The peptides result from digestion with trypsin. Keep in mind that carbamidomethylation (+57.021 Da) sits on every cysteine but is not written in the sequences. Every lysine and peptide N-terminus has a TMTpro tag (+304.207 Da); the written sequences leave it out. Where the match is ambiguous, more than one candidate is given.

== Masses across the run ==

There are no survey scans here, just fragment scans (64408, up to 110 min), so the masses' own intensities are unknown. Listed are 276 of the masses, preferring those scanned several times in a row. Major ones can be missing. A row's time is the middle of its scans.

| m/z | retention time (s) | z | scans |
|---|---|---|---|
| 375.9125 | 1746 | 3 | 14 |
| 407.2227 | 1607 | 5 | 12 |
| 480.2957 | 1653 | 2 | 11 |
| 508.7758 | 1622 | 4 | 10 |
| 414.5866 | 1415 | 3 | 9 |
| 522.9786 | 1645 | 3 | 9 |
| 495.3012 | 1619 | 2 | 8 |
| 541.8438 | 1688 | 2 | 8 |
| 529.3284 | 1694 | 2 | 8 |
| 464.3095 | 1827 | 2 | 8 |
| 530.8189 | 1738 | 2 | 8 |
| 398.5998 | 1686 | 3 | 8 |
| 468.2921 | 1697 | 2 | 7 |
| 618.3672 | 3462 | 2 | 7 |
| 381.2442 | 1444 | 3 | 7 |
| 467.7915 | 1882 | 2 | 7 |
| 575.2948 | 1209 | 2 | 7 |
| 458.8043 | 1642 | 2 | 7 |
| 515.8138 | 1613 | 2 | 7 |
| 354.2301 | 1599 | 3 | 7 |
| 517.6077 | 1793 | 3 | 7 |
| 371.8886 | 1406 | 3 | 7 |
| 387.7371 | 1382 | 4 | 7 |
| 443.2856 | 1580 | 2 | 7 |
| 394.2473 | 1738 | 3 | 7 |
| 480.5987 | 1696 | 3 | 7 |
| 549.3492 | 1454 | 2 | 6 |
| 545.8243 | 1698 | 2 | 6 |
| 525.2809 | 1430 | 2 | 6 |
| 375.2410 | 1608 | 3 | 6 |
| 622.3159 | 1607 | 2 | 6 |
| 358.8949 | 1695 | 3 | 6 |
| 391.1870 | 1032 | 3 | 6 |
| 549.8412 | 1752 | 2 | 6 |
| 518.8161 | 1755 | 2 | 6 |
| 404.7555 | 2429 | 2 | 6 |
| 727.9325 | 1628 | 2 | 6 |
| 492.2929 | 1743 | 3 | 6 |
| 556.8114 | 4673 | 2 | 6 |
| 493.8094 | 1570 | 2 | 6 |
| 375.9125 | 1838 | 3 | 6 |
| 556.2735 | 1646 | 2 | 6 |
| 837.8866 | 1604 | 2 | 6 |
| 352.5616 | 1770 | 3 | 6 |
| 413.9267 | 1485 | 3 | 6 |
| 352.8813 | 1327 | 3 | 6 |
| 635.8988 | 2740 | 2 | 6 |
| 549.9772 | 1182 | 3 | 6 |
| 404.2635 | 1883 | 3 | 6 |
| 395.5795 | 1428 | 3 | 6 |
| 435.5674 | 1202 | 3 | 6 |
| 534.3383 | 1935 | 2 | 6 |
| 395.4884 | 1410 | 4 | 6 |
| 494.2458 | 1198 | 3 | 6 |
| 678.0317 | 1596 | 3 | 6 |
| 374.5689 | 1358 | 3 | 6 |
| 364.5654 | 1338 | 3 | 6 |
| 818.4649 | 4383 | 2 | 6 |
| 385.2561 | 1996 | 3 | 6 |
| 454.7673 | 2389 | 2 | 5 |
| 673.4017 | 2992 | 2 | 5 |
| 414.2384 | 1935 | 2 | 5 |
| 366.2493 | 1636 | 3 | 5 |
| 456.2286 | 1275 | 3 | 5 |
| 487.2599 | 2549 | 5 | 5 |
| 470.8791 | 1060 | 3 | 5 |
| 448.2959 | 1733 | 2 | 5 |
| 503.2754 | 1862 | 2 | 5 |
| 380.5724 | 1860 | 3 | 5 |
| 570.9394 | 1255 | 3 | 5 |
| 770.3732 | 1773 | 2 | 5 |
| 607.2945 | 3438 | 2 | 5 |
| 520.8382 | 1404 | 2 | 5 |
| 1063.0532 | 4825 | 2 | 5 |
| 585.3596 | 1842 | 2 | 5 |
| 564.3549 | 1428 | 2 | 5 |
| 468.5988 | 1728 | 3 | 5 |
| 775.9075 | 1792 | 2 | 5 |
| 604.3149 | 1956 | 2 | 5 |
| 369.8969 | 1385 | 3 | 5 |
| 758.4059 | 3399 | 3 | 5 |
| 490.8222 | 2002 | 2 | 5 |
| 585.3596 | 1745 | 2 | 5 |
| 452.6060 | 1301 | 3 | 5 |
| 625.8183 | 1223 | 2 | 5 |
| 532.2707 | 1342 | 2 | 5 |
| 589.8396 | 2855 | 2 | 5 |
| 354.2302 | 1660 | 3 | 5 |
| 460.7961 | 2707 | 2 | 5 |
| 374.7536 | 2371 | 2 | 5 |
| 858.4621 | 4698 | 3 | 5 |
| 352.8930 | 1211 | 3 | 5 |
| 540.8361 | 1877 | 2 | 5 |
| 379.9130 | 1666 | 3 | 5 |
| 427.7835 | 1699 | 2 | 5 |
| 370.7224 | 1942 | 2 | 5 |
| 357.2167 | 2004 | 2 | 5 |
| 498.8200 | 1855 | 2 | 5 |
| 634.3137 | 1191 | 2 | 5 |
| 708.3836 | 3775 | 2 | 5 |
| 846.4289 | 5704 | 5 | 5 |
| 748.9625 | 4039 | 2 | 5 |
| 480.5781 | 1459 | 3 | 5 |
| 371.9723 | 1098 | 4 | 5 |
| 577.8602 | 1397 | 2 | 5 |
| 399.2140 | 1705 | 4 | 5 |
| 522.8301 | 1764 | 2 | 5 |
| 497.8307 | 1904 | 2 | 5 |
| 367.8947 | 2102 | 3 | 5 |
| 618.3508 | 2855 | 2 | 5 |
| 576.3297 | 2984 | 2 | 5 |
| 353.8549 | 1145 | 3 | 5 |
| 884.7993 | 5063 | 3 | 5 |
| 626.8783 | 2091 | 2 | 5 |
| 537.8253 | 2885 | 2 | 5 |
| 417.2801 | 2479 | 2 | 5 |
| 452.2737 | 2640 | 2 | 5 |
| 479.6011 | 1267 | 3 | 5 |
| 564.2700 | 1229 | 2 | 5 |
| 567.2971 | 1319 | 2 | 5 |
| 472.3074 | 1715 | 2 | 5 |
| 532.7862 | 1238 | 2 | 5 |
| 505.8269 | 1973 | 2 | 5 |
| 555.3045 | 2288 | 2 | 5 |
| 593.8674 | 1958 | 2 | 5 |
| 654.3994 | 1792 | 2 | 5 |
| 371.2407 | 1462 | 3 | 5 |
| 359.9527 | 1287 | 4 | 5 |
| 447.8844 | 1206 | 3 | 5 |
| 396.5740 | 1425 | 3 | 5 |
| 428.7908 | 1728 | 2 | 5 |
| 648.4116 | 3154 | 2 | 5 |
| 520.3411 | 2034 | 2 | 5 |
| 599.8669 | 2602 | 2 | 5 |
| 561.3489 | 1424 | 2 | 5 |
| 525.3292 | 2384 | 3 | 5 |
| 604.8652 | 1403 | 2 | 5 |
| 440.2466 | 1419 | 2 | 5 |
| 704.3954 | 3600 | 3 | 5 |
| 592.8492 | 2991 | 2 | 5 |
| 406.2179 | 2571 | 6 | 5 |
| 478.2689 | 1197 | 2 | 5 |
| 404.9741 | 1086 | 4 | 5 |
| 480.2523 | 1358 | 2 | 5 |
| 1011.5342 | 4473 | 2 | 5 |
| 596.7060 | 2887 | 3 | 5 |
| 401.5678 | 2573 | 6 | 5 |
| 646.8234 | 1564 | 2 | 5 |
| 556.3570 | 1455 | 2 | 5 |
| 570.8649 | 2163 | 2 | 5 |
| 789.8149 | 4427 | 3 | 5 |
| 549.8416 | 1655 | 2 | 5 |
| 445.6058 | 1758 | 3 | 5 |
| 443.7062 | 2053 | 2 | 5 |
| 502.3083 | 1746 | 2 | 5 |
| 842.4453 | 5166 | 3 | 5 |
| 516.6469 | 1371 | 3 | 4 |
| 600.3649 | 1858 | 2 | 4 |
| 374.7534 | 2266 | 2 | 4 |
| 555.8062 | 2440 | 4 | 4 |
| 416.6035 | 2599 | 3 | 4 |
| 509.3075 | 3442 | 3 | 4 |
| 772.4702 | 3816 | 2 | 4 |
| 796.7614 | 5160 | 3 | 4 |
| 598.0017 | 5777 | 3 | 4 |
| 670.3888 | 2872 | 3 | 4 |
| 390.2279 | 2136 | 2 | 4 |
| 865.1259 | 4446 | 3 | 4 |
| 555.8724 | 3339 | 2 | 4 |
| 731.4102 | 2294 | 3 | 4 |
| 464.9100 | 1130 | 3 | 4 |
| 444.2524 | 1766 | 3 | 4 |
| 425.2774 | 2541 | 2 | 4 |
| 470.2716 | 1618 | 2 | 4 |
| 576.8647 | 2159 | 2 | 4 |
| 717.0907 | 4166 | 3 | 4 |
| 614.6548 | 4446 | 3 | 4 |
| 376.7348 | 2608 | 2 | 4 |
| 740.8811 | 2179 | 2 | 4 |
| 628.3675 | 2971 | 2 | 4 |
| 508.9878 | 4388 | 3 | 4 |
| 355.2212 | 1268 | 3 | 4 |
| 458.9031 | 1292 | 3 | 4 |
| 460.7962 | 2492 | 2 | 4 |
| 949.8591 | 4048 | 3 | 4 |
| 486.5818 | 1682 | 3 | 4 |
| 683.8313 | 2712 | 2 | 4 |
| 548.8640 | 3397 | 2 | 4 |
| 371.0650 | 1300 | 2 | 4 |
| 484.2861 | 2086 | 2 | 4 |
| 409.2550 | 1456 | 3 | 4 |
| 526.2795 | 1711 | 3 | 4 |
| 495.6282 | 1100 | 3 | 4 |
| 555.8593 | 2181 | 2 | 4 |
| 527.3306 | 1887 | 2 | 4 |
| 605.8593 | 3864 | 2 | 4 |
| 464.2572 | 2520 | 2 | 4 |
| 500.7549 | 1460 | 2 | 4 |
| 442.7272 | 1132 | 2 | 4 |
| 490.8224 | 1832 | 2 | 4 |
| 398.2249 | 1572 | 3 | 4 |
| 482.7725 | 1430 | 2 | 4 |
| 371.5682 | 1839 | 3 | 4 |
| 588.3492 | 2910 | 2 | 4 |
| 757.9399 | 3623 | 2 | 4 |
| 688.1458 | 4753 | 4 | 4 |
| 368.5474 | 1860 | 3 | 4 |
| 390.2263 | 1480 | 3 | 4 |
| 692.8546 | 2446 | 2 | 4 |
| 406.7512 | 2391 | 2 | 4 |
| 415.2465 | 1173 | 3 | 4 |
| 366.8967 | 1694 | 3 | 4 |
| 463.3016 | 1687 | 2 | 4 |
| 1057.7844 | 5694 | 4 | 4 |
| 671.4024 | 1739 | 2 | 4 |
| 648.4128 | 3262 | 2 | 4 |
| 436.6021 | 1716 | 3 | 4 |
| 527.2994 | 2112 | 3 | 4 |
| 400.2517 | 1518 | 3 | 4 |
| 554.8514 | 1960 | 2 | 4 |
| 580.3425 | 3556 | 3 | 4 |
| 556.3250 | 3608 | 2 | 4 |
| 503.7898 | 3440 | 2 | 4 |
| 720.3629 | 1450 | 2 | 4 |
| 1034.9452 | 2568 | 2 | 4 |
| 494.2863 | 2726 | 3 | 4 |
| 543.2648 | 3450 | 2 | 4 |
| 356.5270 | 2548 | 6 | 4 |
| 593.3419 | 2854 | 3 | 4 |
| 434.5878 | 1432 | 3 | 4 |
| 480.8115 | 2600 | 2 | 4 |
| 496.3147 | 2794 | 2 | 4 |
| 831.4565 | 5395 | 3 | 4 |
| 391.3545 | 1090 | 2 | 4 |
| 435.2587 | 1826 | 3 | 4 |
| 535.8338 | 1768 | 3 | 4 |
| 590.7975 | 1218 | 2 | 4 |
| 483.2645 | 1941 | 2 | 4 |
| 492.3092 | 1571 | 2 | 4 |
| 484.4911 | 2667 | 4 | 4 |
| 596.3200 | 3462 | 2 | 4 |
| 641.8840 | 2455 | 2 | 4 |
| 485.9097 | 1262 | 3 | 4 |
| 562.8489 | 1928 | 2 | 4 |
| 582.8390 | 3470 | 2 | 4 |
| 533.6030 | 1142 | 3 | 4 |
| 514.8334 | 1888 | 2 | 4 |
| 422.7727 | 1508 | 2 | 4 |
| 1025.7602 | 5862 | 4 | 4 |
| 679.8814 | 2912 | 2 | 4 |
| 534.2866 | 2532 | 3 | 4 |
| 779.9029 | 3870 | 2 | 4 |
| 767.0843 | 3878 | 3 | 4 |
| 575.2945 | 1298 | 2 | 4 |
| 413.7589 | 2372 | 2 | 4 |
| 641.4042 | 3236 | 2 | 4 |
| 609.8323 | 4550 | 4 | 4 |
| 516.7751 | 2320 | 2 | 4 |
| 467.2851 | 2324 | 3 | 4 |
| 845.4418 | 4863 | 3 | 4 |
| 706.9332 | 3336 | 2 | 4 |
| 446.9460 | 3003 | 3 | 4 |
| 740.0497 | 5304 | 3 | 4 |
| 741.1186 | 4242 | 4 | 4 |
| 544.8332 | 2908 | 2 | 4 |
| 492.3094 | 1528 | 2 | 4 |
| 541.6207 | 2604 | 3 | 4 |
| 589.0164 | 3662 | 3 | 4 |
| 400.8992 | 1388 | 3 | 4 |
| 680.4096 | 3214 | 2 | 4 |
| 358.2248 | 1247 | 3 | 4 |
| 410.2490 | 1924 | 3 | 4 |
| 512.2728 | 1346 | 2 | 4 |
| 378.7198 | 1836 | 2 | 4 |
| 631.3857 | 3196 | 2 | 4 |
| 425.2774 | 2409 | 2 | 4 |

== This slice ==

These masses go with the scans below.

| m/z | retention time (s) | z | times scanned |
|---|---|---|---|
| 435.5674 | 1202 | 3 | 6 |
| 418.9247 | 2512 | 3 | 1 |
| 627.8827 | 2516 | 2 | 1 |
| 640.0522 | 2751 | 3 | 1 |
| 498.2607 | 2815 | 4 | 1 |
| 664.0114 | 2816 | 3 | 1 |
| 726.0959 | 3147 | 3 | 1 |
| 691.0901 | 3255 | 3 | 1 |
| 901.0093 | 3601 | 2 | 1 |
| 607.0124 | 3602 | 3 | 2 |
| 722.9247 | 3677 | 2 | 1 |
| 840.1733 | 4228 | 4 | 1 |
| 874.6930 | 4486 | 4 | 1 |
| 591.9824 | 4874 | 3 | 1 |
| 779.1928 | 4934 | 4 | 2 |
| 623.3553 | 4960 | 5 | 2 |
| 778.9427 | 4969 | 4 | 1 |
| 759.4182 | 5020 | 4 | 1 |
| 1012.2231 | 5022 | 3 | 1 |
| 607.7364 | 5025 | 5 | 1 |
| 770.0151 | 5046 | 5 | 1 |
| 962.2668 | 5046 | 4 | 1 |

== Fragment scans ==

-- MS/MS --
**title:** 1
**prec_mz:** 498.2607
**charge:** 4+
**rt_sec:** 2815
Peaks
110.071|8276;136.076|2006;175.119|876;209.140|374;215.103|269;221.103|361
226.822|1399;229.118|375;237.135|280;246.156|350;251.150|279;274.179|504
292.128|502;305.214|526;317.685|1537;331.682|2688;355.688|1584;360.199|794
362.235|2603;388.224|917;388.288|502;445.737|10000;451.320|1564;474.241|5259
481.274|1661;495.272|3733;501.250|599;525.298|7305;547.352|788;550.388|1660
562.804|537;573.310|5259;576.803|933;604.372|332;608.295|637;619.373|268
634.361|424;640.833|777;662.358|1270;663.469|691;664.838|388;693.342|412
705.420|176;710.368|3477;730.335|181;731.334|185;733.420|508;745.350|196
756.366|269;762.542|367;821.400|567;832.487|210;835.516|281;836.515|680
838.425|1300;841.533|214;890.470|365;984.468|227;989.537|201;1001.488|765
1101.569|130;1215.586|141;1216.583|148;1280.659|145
Match: GYHLDVYQHVNNAR (prob. 0.99)
Annotated peaks: b5(2+) = 445.737, imm. H = 110.071, b2 = 525.298, y4 = 474.241, y5 = 573.310, b6(2+) = 495.272, y6 = 710.368, b3(2+) = 331.682, b1 = 362.235, imm. Y = 136.076, y6(2+) = 355.688, y7 = 838.425, b3 = 662.358, b7(2+) = 576.803, b4(2+) = 388.224, y1 = 175.119, y3 = 360.199, b8(2+) = 640.833, y8 = 1001.488, y10(2+) = 608.295, y8(2+) = 501.250, y7-NH3 = 821.400, tag ion = 305.214, internal YQ = 292.128, a3 = 634.361, y6-NH3 = 693.342, y11(2+) = 664.838, internal LD = 229.118, internal HV-CO = 209.140, b5 = 890.470, y2 = 246.156, internal HV = 237.135, internal HL = 251.150, internal DV = 215.103, y8-NH3 = 984.468, b6 = 989.537, y10 13C = 1216.583, b8 = 1280.659, y10 = 1215.586

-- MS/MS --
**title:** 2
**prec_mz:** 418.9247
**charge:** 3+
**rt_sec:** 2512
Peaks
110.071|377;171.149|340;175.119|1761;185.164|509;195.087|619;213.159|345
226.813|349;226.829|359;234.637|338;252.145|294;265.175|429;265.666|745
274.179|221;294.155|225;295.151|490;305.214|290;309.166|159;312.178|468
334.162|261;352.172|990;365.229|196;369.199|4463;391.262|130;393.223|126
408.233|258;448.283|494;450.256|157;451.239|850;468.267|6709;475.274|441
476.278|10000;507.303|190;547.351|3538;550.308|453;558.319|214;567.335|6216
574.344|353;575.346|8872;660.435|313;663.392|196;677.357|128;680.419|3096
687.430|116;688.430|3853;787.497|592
Match: NGVIVVGHR (prob. 0.99)
Annotated peaks: b2 = 476.278, b3 = 575.346, y4 = 468.267, y5 = 567.335, y3 = 369.199, b4 = 688.430, a3 = 547.351, y6 = 680.419, y1 = 175.119, y3-NH3 = 352.172, y4-NH3 = 451.239, internal GH = 195.087, b5 = 787.497, internal VI-CO = 185.164, a2 = 448.283, y2-NH3 = 295.151, y2 = 312.178, y5-NH3 = 550.308, imm. H = 110.071, internal VI = 213.159, y4(2+) = 234.637, a4 = 660.435, tag ion = 305.214, internal VGH = 294.155, b3-NH3 = 558.319, y6-NH3 = 663.392, y4-H2O = 450.256, a1 = 391.262, internal VVGH = 393.223

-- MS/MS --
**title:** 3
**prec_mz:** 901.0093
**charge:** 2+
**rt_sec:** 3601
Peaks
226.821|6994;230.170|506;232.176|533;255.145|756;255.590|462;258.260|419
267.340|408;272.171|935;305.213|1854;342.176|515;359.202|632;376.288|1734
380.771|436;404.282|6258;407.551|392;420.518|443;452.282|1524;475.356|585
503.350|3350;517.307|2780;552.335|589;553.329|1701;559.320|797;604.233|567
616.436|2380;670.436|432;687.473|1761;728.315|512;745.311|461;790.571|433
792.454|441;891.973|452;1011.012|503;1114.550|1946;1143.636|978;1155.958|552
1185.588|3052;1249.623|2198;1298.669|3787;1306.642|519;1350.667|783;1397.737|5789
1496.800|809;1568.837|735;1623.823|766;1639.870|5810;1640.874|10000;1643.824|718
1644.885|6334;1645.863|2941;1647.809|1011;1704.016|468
Match: VVLASN(-nh3)GSQVTVSPR (prob. 0.50); or VVLASNGSQ(-nh3)VTVSPR (prob. 0.20)
Annotated peaks, taking the likeliest candidate: b1 = 404.282, y14 = 1397.737, y13 = 1298.669, b2 = 503.350, y12 = 1185.588, b3 = 616.436, y11 = 1114.550, tag ion = 305.213, b4 = 687.473, a1 = 376.288, b9 = 1143.636, y2 = 272.171, y5 = 559.320, y2-NH3 = 255.145, y3 = 359.202, a2 = 475.356, y3-NH3 = 342.176

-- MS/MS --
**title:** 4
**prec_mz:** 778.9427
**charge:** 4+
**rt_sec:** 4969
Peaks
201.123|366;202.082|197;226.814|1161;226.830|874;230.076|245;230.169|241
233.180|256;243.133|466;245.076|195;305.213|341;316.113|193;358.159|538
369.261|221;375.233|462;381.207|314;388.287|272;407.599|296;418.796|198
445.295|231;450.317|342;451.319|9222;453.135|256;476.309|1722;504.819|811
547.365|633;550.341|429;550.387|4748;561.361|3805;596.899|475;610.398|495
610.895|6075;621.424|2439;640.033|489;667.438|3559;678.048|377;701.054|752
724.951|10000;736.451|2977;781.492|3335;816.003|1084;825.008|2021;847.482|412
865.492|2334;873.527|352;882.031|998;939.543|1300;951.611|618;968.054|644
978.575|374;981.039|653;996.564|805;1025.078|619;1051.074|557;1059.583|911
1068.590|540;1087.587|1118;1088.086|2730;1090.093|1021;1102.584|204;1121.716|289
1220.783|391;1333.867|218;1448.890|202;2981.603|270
Match: KVDGLVLDLSNNGGGSLEDAVK (prob. 0.90)
Annotated peaks: b8(2+) = 724.951, y1 = 451.319, b6(2+) = 610.895, y2 = 550.387, b5(2+) = 561.361, b7(2+) = 667.438, b9(2+) = 781.492, y4 = 736.451, y3 = 621.424, y5 = 865.492, b10(2+) = 825.008, b3(2+) = 476.309, b10-H2O(2+) = 816.003, b11(2+) = 882.031, b16-NH3(2+) = 1059.583, b4(2+) = 504.819, b3 = 951.611, internal LED = 358.159, internal LE = 243.133, y5-H2O = 847.482, b6 = 1220.783, y6 = 978.575, internal LS = 201.123, tag ion = 305.213, b5 = 1121.716, b1(2+) = 369.261, b7 = 1333.867, b8 = 1448.890, b2(2+) = 418.796, internal SN = 202.082, internal ED = 245.076, internal EDA = 316.113

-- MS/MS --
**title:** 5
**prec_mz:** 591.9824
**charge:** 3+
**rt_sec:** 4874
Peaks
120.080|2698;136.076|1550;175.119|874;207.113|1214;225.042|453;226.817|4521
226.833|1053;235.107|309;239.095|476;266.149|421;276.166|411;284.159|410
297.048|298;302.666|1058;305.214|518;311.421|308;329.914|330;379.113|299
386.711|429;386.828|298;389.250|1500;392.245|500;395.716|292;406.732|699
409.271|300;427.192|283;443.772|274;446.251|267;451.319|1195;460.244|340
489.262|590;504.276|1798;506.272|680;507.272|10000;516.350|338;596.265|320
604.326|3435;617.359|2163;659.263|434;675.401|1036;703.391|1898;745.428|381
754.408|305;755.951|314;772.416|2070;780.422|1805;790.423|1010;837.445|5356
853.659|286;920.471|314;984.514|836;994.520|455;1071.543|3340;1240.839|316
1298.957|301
Match: SDPVSFGYLDLTR (prob. 0.99)
Annotated peaks: b2 = 507.272, y7 = 837.445, b3 = 604.326, y9 = 1071.543, imm. F = 120.080, y5 = 617.359, b5-H2O = 772.416, b4 = 703.391, y6 = 780.422, y4 = 504.276, imm. Y = 136.076, y3 = 389.250, internal SF-CO = 207.113, a4 = 675.401, b5 = 790.423, y1 = 175.119, y8 = 984.514, b2-H2O = 489.262, tag ion = 305.214, b1 = 392.245, b7 = 994.520, internal PVS-H2O = 266.149, y2 = 276.166, internal PVS = 284.159, internal SF = 235.107

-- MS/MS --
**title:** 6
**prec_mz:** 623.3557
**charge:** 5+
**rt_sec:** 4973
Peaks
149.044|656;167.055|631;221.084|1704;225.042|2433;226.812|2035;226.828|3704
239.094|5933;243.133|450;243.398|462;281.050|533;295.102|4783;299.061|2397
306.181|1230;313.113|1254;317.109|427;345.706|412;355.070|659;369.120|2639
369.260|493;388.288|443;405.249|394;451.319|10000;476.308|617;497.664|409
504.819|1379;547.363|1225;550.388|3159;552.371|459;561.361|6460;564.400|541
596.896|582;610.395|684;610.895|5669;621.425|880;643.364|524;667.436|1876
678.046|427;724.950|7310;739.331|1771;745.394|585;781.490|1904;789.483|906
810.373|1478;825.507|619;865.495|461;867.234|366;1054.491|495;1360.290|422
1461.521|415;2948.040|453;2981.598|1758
The same neutral mass as scan 4, in a different charge state and at about the same time. Shared peaks include scan 4's b6(2+), b7(2+), b8(2+), b9(2+), y1, y2, y3 and y5.
Match: KVDGLVLDLSNNGGGSLEDAVK (prob. 0.90)
Annotated peaks: y1 = 451.319, b8(2+) = 724.950, b5(2+) = 561.361, b6(2+) = 610.895, y2 = 550.388, b9(2+) = 781.490, b7(2+) = 667.436, b4(2+) = 504.819, y3 = 621.425, b3(2+) = 476.308, b1(2+) = 369.260, y5 = 865.495, internal LE = 243.133

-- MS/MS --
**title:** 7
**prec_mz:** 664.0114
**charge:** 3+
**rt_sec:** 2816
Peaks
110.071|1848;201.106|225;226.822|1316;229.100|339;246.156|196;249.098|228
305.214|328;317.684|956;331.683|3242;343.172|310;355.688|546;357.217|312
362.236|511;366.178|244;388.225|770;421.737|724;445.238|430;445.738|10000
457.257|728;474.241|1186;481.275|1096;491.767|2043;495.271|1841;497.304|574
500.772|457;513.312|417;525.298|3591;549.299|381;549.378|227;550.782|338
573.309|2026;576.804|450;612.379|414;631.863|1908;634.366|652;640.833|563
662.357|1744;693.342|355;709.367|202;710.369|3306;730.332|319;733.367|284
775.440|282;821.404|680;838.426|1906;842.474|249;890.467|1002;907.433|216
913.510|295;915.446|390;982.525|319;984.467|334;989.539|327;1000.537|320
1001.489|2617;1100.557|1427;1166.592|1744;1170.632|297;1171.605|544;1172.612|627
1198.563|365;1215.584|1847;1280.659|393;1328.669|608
Same neutral mass as scan 1, in a different charge state and at about the same time. The peaks in common include scan 1's y2, y4, y5, y6, y6(2+), y7, y8 and y10.
Match: GYHLDVYQHVNNAR (prob. 0.99)
Annotated peaks: b5(2+) = 445.738, b2 = 525.298, y6 = 710.369, b3(2+) = 331.683, y8 = 1001.489, y5 = 573.309, y7 = 838.426, imm. H = 110.071, y10 = 1215.584, b6(2+) = 495.271, b3 = 662.357, y9 = 1100.557, y4 = 474.241, b5 = 890.467, b4(2+) = 388.225, y7-NH3 = 821.404, a3 = 634.366, y11 = 1328.669, a2 = 497.304, b8(2+) = 640.833, y6(2+) = 355.688, b1 = 362.236, b7(2+) = 576.804, b8 = 1280.659, y10-NH3 = 1198.563, y6-NH3 = 693.342, y9(2+) = 550.782, y8-NH3 = 984.467, tag ion = 305.214, b6 = 989.539, y3-NH3 = 343.172, y12(2+) = 733.367, b4 = 775.440, internal HLD = 366.178, b9(2+) = 709.367, y2 = 246.156

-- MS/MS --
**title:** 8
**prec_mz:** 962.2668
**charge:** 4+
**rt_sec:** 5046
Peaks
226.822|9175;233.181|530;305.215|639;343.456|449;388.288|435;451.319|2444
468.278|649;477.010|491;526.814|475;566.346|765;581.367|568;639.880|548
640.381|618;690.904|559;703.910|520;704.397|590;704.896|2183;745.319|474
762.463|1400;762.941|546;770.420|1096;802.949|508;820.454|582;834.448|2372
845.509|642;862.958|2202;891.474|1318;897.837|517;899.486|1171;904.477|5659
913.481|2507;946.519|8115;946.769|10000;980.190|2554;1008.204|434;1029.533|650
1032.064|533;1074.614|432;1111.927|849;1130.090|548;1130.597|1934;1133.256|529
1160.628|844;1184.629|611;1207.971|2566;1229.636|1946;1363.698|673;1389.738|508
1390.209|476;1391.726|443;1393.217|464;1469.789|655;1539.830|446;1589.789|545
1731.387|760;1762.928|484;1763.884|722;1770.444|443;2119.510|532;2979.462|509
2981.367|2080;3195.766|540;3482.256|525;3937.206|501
Match: YLIQELGREPTPEEIADKMDM(ox)PVDK (prob. 0.50); or YLIQELGREPTPEEIADKM(ox)DMPVDK (prob. 0.35)
Annotated peaks, taking the likeliest candidate: y1 = 451.319, y4 = 762.463, y2 = 566.346, b1 = 468.278, y5-CH4SO = 845.509, tag ion = 305.215, b2 = 581.367, b17(2+) = 1130.090, b9(2+) = 703.910, b18(3+) = 897.837, b11(2+) = 802.949, y19(2+) = 1391.726

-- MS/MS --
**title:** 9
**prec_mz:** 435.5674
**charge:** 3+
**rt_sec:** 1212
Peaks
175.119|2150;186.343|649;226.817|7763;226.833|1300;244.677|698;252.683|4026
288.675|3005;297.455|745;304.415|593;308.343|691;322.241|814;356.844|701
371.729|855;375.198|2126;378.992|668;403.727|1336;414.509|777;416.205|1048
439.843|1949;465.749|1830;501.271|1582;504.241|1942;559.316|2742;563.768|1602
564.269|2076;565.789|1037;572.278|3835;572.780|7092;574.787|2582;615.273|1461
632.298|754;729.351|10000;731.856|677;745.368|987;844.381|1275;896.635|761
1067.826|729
Match: RDPQEAER (prob. 0.99)
Annotated peaks: y6 = 729.351, b2(2+) = 288.675, b2-NH3 = 559.316, y1 = 175.119, y3 = 375.198, y4 = 504.241, b5(2+) = 465.749, b6(2+) = 501.271, y5-NH3 = 615.273, y7 = 844.381, b7(2+) = 565.789, y5 = 632.298

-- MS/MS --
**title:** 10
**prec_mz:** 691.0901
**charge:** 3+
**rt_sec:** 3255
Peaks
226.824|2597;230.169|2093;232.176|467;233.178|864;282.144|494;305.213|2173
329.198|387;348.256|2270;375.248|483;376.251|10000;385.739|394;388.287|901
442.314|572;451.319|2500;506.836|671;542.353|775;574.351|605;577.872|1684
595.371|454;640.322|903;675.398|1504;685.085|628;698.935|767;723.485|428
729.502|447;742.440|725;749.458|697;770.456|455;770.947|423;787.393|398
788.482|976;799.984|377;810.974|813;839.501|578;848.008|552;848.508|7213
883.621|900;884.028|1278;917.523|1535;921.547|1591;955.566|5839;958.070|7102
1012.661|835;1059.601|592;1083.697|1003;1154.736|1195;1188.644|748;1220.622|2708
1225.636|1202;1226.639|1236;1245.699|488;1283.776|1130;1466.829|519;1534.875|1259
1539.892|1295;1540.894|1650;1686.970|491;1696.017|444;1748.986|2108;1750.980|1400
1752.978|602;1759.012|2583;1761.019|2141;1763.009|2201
Match: APTTLEAAEKK (prob. 0.99)
Annotated peaks: b1 = 376.251, y10(2+) = 848.508, y1 = 451.319, a1 = 348.256, tag ion = 305.213, y5(2+) = 577.872, b6 = 917.523, b4 = 675.398, y5 = 1154.736, y6 = 1283.776, y4 = 1083.697, b5 = 788.482, y2 = 883.621, y3 = 1012.661, b10(2+) = 810.974, y4(2+) = 542.353, y7(2+) = 698.935, b9 = 1188.644, y8(2+) = 749.458, y3(2+) = 506.836, prec-H2O(3+) = 685.085, b3 = 574.351, b8 = 1059.601, y10-H2O(2+) = 839.501, y2(2+) = 442.314, y10 = 1696.017, y9(2+) = 799.984
Probable second peptide in the scan: GYDFSGK (2+, m/z 691.38): y3 = 595.371, b3 = 640.322, y4 = 742.440, b4 = 787.393

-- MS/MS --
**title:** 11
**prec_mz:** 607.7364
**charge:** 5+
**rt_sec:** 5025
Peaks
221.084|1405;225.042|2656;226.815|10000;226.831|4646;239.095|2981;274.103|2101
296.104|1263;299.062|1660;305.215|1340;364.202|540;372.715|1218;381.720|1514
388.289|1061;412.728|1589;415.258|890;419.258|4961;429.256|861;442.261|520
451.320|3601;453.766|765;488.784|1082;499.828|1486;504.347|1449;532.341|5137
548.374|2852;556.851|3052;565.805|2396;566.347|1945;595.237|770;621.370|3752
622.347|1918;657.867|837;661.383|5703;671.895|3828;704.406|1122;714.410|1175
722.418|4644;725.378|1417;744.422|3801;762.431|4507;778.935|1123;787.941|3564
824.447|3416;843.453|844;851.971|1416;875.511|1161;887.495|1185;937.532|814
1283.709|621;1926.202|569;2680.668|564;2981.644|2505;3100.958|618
Match: NIETLTGDLAQMTTENKDK (prob. 0.99)
Annotated peaks: b3 = 661.383, b2 = 532.341, b1 = 419.258, y7(2+) = 722.418, b4 = 762.431, y6(2+) = 671.895, b4-H2O = 744.422, y5(2+) = 621.370, y1 = 451.320, y8(2+) = 787.941, y4(2+) = 556.851, internal TGD = 274.103, y2 = 566.347, y3(2+) = 499.828, a2 = 504.347, y9(2+) = 851.971, tag ion = 305.215, y10(2+) = 887.495, b5 = 875.511, y8-H2O(2+) = 778.935, y9-NH3(2+) = 843.453

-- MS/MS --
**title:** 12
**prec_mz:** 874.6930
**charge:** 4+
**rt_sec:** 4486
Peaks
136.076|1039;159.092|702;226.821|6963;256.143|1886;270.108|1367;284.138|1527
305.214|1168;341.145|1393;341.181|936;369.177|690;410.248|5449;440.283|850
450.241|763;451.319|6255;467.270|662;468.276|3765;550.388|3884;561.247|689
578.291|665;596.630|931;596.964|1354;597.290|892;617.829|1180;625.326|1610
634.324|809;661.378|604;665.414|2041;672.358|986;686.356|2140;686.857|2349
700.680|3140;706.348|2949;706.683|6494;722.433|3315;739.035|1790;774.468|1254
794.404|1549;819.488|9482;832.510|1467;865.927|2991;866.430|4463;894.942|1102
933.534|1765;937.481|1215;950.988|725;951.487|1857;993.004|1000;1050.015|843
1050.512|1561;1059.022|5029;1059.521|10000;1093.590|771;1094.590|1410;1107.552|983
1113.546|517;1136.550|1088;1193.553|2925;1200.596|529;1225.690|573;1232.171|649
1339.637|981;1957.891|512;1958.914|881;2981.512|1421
Match: YPNDQVGRHPFDGITDPWYNPGDVK (prob. 0.99)
Annotated peaks: b16(2+) 13C = 1059.521, y5 = 819.488, b16(3+) 13C = 706.683, y1 = 451.319, y5(2+) = 410.248, b16(2+) = 1059.022, b12(2+) 13C = 866.430, y2 = 550.388, b1 = 468.276, y4 = 722.433, b12(2+) = 865.927, b16(3+) = 706.348, b9(2+) 13C = 686.857, b9(2+) = 686.356, y3 = 665.414, internal PW-CO = 256.143, y6 = 933.534, b16-NH3(2+) = 1050.512, b4 = 794.404, internal PW = 284.138, internal PGD = 270.108, b13(3+) 13C = 596.964, b8(2+) = 617.829, tag ion = 305.214, imm. Y = 136.076, b15-NH3(2+) = 993.004, b17(2+) = 1107.552, b13(3+) = 596.630, a1 = 440.283, b16-H2O(2+) = 1050.015, b14(3+) = 634.324, b14(2+) = 950.988, imm. W = 159.092, internal PGDV = 369.177, internal PWYN = 561.247, y6(2+) = 467.270, b18(2+) = 1200.596

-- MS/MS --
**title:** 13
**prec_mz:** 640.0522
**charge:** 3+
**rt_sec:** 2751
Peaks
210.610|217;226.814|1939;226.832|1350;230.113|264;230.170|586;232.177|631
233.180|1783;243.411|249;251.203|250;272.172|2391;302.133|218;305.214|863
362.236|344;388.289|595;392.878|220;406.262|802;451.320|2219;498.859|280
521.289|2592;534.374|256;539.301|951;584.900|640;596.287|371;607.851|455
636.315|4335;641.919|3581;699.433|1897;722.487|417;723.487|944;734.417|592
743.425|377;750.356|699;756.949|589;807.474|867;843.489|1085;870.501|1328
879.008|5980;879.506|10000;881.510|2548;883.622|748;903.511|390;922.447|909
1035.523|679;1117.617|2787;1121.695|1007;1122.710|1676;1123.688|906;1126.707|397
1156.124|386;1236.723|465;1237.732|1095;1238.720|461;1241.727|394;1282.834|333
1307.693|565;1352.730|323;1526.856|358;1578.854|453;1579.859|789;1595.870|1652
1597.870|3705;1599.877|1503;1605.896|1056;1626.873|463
Match: TDN(deam)NTALKK (prob. 0.99)
Annotated peaks: b3 = 636.315, y6(2+) = 641.919, b2 = 521.289, y1 = 451.320, y7(2+) = 699.433, b6 = 922.447, tag ion = 305.214, b1 = 406.262, y2 = 883.622, b4 = 750.356, b7 = 1035.523, y5(2+) = 584.900, b8(2+) = 734.417, y8(2+) = 756.949, y6 = 1282.834, y3(2+) = 498.859, y4(2+) = 534.374

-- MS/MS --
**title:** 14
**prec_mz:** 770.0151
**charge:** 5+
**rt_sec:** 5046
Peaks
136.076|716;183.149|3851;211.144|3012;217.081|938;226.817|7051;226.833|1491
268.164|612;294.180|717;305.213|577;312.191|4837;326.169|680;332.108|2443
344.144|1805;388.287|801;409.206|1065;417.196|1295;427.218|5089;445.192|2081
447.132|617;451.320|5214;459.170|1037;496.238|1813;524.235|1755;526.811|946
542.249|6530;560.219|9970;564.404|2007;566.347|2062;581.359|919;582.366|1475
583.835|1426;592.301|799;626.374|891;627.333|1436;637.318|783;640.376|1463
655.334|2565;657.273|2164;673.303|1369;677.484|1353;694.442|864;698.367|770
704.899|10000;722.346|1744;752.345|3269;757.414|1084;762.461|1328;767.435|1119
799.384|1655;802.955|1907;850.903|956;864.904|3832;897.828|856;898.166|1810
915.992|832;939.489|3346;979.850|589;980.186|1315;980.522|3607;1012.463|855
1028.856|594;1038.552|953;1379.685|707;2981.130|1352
Match: YLIQELGREPTPEEIADKMDM(ox)PVDK (prob. 0.50); or YLIQELGREPTPEEIADKM(ox)DMPVDK (prob. 0.35)
Annotated peaks, taking the likeliest candidate: y1 = 451.320, b14(2+) = 980.522, y2 = 566.347, b11(2+) = 802.955, b18(3+) 13C = 898.166, y4 = 762.461, b20(3+) 13C = 980.186, b2 = 581.359, b3 = 694.442, b18(3+) = 897.828, b13(2+) = 915.992, imm. Y = 136.076, b21(3+) = 1028.856, b20(3+) = 979.850, tag ion = 305.213

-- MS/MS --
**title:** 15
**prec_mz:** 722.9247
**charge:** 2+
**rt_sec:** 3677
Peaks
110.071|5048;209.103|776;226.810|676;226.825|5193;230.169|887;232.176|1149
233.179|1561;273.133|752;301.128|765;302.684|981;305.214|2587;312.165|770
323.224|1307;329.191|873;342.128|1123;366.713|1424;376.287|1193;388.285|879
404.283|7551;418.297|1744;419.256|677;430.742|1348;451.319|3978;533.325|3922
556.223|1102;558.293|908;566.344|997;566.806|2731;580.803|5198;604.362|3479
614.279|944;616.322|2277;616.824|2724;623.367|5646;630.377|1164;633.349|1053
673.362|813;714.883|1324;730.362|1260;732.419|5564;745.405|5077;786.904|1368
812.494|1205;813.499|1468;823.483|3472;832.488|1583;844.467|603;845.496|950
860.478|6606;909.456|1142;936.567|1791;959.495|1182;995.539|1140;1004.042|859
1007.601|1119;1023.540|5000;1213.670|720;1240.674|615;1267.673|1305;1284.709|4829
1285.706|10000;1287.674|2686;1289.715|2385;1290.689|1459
Match: GGVDVLVATPGR (prob. 0.90)
Annotated peaks: b5 = 732.419, tag ion = 305.214, y8 = 812.494, b4 = 633.349, b6 = 845.496, y3 = 329.191, y3-NH3 = 312.165, b2 = 419.256
Probable second peptide in the scan: LDAQQYHALTVGDK (3+, m/z 723.07): y1 = 451.319, b2 = 533.325, y2 = 566.344, b3 = 604.362, y3 = 623.367, y5 = 823.483, b5 = 860.478, y6 = 936.567, y7 = 1007.601, b6 = 1023.540

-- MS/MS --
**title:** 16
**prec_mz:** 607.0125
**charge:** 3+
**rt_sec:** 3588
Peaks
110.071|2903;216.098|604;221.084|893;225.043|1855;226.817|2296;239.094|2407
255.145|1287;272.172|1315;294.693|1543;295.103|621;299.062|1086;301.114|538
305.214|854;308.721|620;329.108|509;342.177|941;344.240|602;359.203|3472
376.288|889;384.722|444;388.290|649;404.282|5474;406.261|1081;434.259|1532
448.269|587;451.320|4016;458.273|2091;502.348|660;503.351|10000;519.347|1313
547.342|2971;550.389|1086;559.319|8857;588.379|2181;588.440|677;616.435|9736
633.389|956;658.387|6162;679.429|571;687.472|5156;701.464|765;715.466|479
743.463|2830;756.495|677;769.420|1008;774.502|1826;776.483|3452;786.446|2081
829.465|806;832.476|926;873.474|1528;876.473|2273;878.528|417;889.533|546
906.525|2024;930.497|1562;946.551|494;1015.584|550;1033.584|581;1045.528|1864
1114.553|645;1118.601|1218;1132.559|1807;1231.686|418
Match: VVLASN(deam)GSQVTVSPR (prob. 0.99)
Annotated peaks: b2 = 503.351, b3 = 616.435, y5 = 559.319, y6 = 658.387, b1 = 404.282, b4 = 687.472, y3 = 359.203, y4 = 458.273, y7 = 786.446, y10 = 1045.528, b5 = 774.502, y11 = 1132.559, y9 = 930.497, y8 = 873.474, y2 = 272.172, y2-NH3 = 255.145, y7-NH3 = 769.420, y3-NH3 = 342.177, a1 = 376.288, tag ion = 305.214, b5-H2O = 756.495, a3 = 588.440, y11-H2O = 1114.553, internal SQ = 216.098, b8 = 1033.584, b6 = 889.533, b7 = 946.551, y7-H2O(2+) = 384.722

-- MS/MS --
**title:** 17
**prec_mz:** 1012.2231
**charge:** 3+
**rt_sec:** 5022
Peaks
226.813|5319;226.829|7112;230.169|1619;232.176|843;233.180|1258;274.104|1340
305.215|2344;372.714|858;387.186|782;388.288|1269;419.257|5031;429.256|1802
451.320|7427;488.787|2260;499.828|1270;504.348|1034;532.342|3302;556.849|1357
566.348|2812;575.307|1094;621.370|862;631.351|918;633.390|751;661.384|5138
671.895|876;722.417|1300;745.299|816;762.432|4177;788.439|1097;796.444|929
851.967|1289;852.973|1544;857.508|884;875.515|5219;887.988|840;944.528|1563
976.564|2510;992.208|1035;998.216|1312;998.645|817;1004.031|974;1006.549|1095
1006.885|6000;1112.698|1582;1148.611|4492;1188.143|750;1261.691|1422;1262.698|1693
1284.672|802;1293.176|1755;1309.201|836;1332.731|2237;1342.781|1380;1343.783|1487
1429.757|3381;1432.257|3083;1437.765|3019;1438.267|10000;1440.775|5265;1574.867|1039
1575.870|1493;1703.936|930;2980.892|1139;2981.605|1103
Same neutral mass as scan 11, in a different charge state and at about the same time. The peaks in common include that scan's y1, y2, y3(2+), y4(2+), y5(2+), y6(2+), y7(2+) and y9(2+).
Match: NIETLTGDLAQMTTENKDK (prob. 0.99)
Annotated peaks: y1 = 451.320, b5 = 875.515, b3 = 661.384, b1 = 419.257, b8 = 1148.611, b4 = 762.432, b2 = 532.342, y2 = 566.348, b6 = 976.564, tag ion = 305.215, b10 = 1332.731, b9 13C = 1262.698, y4 = 1112.698, y8 13C = 1575.870, y6 13C = 1343.783, b9 = 1261.691, y6 = 1342.781, y4(2+) = 556.849, internal TGD = 274.104, y7(2+) = 722.417, y9(2+) = 851.967, y3(2+) = 499.828, prec-NH3(3+) = 1006.549, y8 = 1574.867, a2 = 504.348, b5-H2O = 857.508, y6(2+) = 671.895, y5(2+) = 621.370, y3 = 998.645, internal LTGD = 387.186, a3 = 633.390

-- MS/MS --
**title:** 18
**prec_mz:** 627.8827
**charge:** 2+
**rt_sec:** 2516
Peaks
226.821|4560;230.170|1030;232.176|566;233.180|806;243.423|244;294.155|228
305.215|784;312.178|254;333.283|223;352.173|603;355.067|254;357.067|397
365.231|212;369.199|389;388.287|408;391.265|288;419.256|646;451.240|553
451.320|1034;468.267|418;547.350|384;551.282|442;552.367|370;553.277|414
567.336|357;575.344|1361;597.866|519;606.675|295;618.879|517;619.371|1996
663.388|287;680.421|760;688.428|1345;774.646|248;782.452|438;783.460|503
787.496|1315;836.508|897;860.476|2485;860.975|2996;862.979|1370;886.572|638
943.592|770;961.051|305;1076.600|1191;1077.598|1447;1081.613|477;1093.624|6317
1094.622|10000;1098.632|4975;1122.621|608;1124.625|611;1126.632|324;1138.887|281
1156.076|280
Same neutral mass as scan 2, at another charge and at about the same time. The peaks in common include scan 2's b3, b4, b5, y2, y3, y4, y5 and y6.
Match: NGVIVVGHR (prob. 0.99)
Annotated peaks: prec-NH3(2+) = 619.371, b3 = 575.344, b4 = 688.428, b5 = 787.496, y8 = 836.508, tag ion = 305.215, b7 = 943.592, y6 = 680.421, b1 = 419.256, b6 = 886.572, y3-NH3 = 352.173, y4-NH3 = 451.240, prec-H2O(2+) = 618.879, y4 = 468.267, y3 = 369.199, a3 = 547.350, y5 = 567.336, a1 = 391.265, y6-NH3 = 663.388, y2 = 312.178, internal VGH = 294.155

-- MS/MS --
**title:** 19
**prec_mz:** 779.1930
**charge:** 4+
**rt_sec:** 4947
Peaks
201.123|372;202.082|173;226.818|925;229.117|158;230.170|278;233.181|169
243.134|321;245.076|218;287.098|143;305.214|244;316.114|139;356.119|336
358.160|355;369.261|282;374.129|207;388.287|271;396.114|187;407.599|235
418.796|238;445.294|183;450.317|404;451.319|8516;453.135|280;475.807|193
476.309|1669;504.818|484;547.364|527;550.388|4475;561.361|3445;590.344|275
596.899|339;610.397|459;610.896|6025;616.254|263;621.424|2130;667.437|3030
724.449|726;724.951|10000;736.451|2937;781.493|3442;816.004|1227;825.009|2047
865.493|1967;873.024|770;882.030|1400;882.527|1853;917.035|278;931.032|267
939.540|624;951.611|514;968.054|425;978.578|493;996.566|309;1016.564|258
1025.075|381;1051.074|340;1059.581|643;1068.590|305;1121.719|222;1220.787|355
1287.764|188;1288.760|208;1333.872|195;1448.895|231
Relative to scan 6, this peptide measures about 1.00 Da heavier. Shared peaks include scan 6's b6(2+), b7(2+), b8(2+), b9(2+), y1, y2, y3 and y5.
Match: KVDGLVLDLSNN(deam)GGGSLEDAVK (prob. 0.85); or KVDGLVLDLSN(deam)NGGGSLEDAVK (prob. 0.15)
Annotated peaks, taking the likeliest candidate: b8(2+) = 724.951, y1 = 451.319, b6(2+) = 610.896, y2 = 550.388, b5(2+) = 561.361, b9(2+) = 781.493, b7(2+) = 667.437, y4 = 736.451, y3 = 621.424, b10(2+) = 825.009, y5 = 865.493, b11(2+) 13C = 882.527, b3(2+) = 476.309, b11(2+) = 882.030, b10-H2O(2+) = 816.004, b11-H2O(2+) = 873.024, b16-H2O(2+) = 1059.581, b12(2+) = 939.540, b3 = 951.611, y6 = 978.578, b4(2+) = 504.818, b13(2+) = 968.054, b15(2+) = 1025.075, internal LS = 201.123, b6 = 1220.787, internal LED = 358.160, internal LE = 243.134, b14(2+) = 996.566, b16(2+) = 1068.590, b1(2+) = 369.261, b12-NH3(2+) = 931.032, b15-NH3(2+) = 1016.564, tag ion = 305.214, b2(2+) = 418.796, b8 = 1448.895, b5 = 1121.719, internal ED = 245.076, internal SNN(deam)G = 374.129, b7 = 1333.872, internal SN = 202.082, internal LD = 229.117, internal NN(deam)G = 287.098, internal EDA = 316.114

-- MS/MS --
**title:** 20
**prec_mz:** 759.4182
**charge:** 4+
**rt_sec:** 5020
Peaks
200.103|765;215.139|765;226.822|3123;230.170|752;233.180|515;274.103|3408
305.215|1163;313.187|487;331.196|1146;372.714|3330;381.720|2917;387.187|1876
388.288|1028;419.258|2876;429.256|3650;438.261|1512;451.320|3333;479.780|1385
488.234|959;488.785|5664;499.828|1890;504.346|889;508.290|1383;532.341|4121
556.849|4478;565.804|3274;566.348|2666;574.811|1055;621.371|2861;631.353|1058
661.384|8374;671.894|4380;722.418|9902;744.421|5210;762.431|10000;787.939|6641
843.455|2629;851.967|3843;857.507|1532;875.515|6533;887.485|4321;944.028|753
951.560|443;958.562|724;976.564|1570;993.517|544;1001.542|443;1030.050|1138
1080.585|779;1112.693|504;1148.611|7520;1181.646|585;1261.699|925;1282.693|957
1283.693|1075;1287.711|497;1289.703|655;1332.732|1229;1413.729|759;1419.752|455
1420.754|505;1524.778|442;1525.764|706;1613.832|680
Same neutral mass as scan 11, at another charge and at about the same time. Shared peaks include scan 11's y3(2+), y4(2+), y5(2+), y6(2+), y7(2+), y8(2+), y9(2+) and y10(2+).
Match: NIETLTGDLAQMTTENKDK (prob. 0.99)
Annotated peaks: b4 = 762.431, y7(2+) = 722.418, b3 = 661.384, b8 = 1148.611, y8(2+) = 787.939, b5 = 875.515, b4-H2O = 744.421, y4(2+) = 556.849, y6(2+) = 671.894, y10(2+) = 887.485, b2 = 532.341, y9(2+) = 851.967, internal TGD = 274.103, y1 = 451.320, b1 = 419.258, y5(2+) = 621.371, y2 = 566.348, y9-NH3(2+) = 843.455, y3(2+) = 499.828, internal LTGD = 387.187, b6 = 976.564, b5-H2O = 857.507, b10 = 1332.732, tag ion = 305.215, y13(2+) = 1030.050, b9 = 1261.699, a2 = 504.346, y14(2+) = 1080.585, internal AQ = 200.103, internal TL = 215.139, y11(2+) = 944.028, y4 = 1112.693, internal LAQ = 313.187, y12(2+) = 1001.542

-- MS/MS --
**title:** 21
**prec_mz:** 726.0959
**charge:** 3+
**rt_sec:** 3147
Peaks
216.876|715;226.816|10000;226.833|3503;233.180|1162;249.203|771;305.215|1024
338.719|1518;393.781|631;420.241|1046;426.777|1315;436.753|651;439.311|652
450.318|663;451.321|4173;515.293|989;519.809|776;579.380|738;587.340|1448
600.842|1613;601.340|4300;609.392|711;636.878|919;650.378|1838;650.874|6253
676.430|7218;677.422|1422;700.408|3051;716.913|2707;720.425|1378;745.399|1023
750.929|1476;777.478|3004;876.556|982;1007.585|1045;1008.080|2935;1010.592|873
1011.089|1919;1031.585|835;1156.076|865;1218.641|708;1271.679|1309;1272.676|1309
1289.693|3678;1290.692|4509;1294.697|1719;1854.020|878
Match: KN(deam)EGYVVTPQK (prob. 0.99)
Annotated peaks: y3 = 676.430, b6(2+) = 650.874, b5(2+) = 601.340, y1 = 451.321, b7(2+) = 700.408, y4 = 777.478, y3(2+) = 338.719, b8(2+) = 750.929, prec-NH3(3+) = 720.425, b2(2+) = 426.777, tag ion = 305.215, y5 = 876.556, b4(2+) = 519.809, y2 = 579.380

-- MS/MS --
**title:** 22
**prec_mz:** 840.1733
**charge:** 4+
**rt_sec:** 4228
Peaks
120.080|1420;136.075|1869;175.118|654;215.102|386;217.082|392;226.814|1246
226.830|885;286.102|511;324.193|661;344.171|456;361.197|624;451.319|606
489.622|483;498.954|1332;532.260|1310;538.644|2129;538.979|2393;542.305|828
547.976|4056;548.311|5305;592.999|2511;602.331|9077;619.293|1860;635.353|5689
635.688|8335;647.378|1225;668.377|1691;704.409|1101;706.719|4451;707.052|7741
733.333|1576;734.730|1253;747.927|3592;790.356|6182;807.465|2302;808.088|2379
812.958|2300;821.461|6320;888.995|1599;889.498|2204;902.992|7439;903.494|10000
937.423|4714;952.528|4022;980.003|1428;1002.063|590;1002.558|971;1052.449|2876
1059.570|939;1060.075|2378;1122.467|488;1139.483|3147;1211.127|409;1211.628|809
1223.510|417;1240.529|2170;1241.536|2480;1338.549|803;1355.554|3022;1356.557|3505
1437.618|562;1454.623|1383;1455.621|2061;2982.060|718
Match: RADKEGAASFYVVDTSDFGNSGNWR (prob. 0.99)
Annotated peaks: b11(2+) 13C = 903.494, b11(3+) = 602.331, b12(3+) 13C = 635.688, b14(3+) 13C = 707.052, b11(2+) = 902.992, b10(2+) = 821.461, y7 = 790.356, b12(3+) = 635.353, b10(3+) 13C = 548.311, y8 = 937.423, b14(3+) = 706.719, b10(3+) = 547.976, b12(2+) = 952.528, b9(2+) = 747.927, y12 13C = 1356.557, y10 = 1139.483, y12 = 1355.554, y9 = 1052.449, y11 13C = 1241.536, y11 = 1240.529, y13 13C = 1455.621, imm. Y = 136.075, y5 = 619.293, b13(3+) = 668.377, y6 = 733.333, imm. F = 120.080, y13 = 1454.623, b9(3+) = 498.954, y4 = 532.260, b3 = 647.378, b8(2+) = 704.409, b13(2+) 13C = 1002.558, b14(2+) = 1059.570, b17(2+) 13C = 1211.628, b3(2+) = 324.193, y1 = 175.118, y2 = 361.197, b13(2+) = 1002.063, y2-NH3 = 344.171, y11-NH3 = 1223.510, b17(2+) = 1211.127, internal DT = 217.082, internal VD = 215.102

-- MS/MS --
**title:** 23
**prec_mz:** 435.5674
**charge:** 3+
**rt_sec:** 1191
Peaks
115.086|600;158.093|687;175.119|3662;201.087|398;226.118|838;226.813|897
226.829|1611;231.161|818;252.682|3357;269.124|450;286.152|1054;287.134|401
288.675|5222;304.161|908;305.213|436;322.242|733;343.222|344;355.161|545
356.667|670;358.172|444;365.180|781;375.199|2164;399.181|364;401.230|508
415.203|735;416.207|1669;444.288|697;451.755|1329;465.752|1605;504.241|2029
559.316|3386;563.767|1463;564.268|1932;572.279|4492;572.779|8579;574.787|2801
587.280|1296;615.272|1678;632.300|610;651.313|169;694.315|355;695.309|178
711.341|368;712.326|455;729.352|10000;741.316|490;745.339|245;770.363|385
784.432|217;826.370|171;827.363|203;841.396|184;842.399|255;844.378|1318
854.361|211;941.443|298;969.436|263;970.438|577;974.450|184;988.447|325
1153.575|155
The same precursor as scan 9 and at about the same time. Shared peaks include that scan's b2(2+), b5(2+), y1, y3, y4, y5, y6 and y7.
Match: RDPQEAER (prob. 0.99)
Annotated peaks: y6 = 729.352, b2(2+) = 288.675, y1 = 175.119, b2-NH3 = 559.316, y3 = 375.199, y4 = 504.241, y5-NH3 = 615.272, b5(2+) = 465.752, y7 = 844.378, y2-H2O = 286.152, y2 = 304.161, internal PQ = 226.118, b1(2+) = 231.161, y6(2+) = 365.180, y1-NH3 = 158.093, y6-NH3(2+) = 356.667, y5 = 632.300, internal PQE = 355.161, b4(2+) = 401.230, y6-NH3 = 712.326, y3-NH3 = 358.172, tag ion = 305.213, y2-NH3 = 287.134, internal EA = 201.087, y6-H2O = 711.341, b4-NH3 = 784.432, y7-H2O = 826.370

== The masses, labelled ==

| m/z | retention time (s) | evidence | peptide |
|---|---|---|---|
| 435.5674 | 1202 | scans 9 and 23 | RDPQEAER |
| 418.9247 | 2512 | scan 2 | NGVIVVGHR |
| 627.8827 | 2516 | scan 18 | NGVIVVGHR |
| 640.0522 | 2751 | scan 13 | TDN(deam)NTALKK |
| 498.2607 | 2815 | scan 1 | GYHLDVYQHVNNAR |
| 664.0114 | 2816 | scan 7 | GYHLDVYQHVNNAR |
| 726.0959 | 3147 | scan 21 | KN(deam)EGYVVTPQK |
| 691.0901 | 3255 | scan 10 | APTTLEAAEKK |
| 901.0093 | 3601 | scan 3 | VVLASN(-nh3)GSQVTVSPR (only a guess) |
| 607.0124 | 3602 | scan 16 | VVLASN(deam)GSQVTVSPR |
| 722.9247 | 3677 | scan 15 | GGVDVLVATPGR |
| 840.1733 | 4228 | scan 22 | RADKEGAASFYVVDTSDFGNSGNWR |
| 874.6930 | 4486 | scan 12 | YPNDQVGRHPFDGITDPWYNPGDVK |
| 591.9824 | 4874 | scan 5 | SDPVSFGYLDLTR |
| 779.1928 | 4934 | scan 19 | KVDGLVLDLSNN(deam)GGGSLEDAVK (site uncertain) |
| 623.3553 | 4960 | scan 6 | KVDGLVLDLSNNGGGSLEDAVK |
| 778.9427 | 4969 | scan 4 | KVDGLVLDLSNNGGGSLEDAVK |
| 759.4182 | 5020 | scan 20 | NIETLTGDLAQMTTENKDK |
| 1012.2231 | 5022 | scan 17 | NIETLTGDLAQMTTENKDK |
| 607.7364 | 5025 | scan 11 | NIETLTGDLAQMTTENKDK |
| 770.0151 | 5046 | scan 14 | YLIQELGREPTPEEIADKMDM(ox)PVDK (site uncertain) |
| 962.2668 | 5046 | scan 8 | YLIQELGREPTPEEIADKMDM(ox)PVDK (site uncertain) |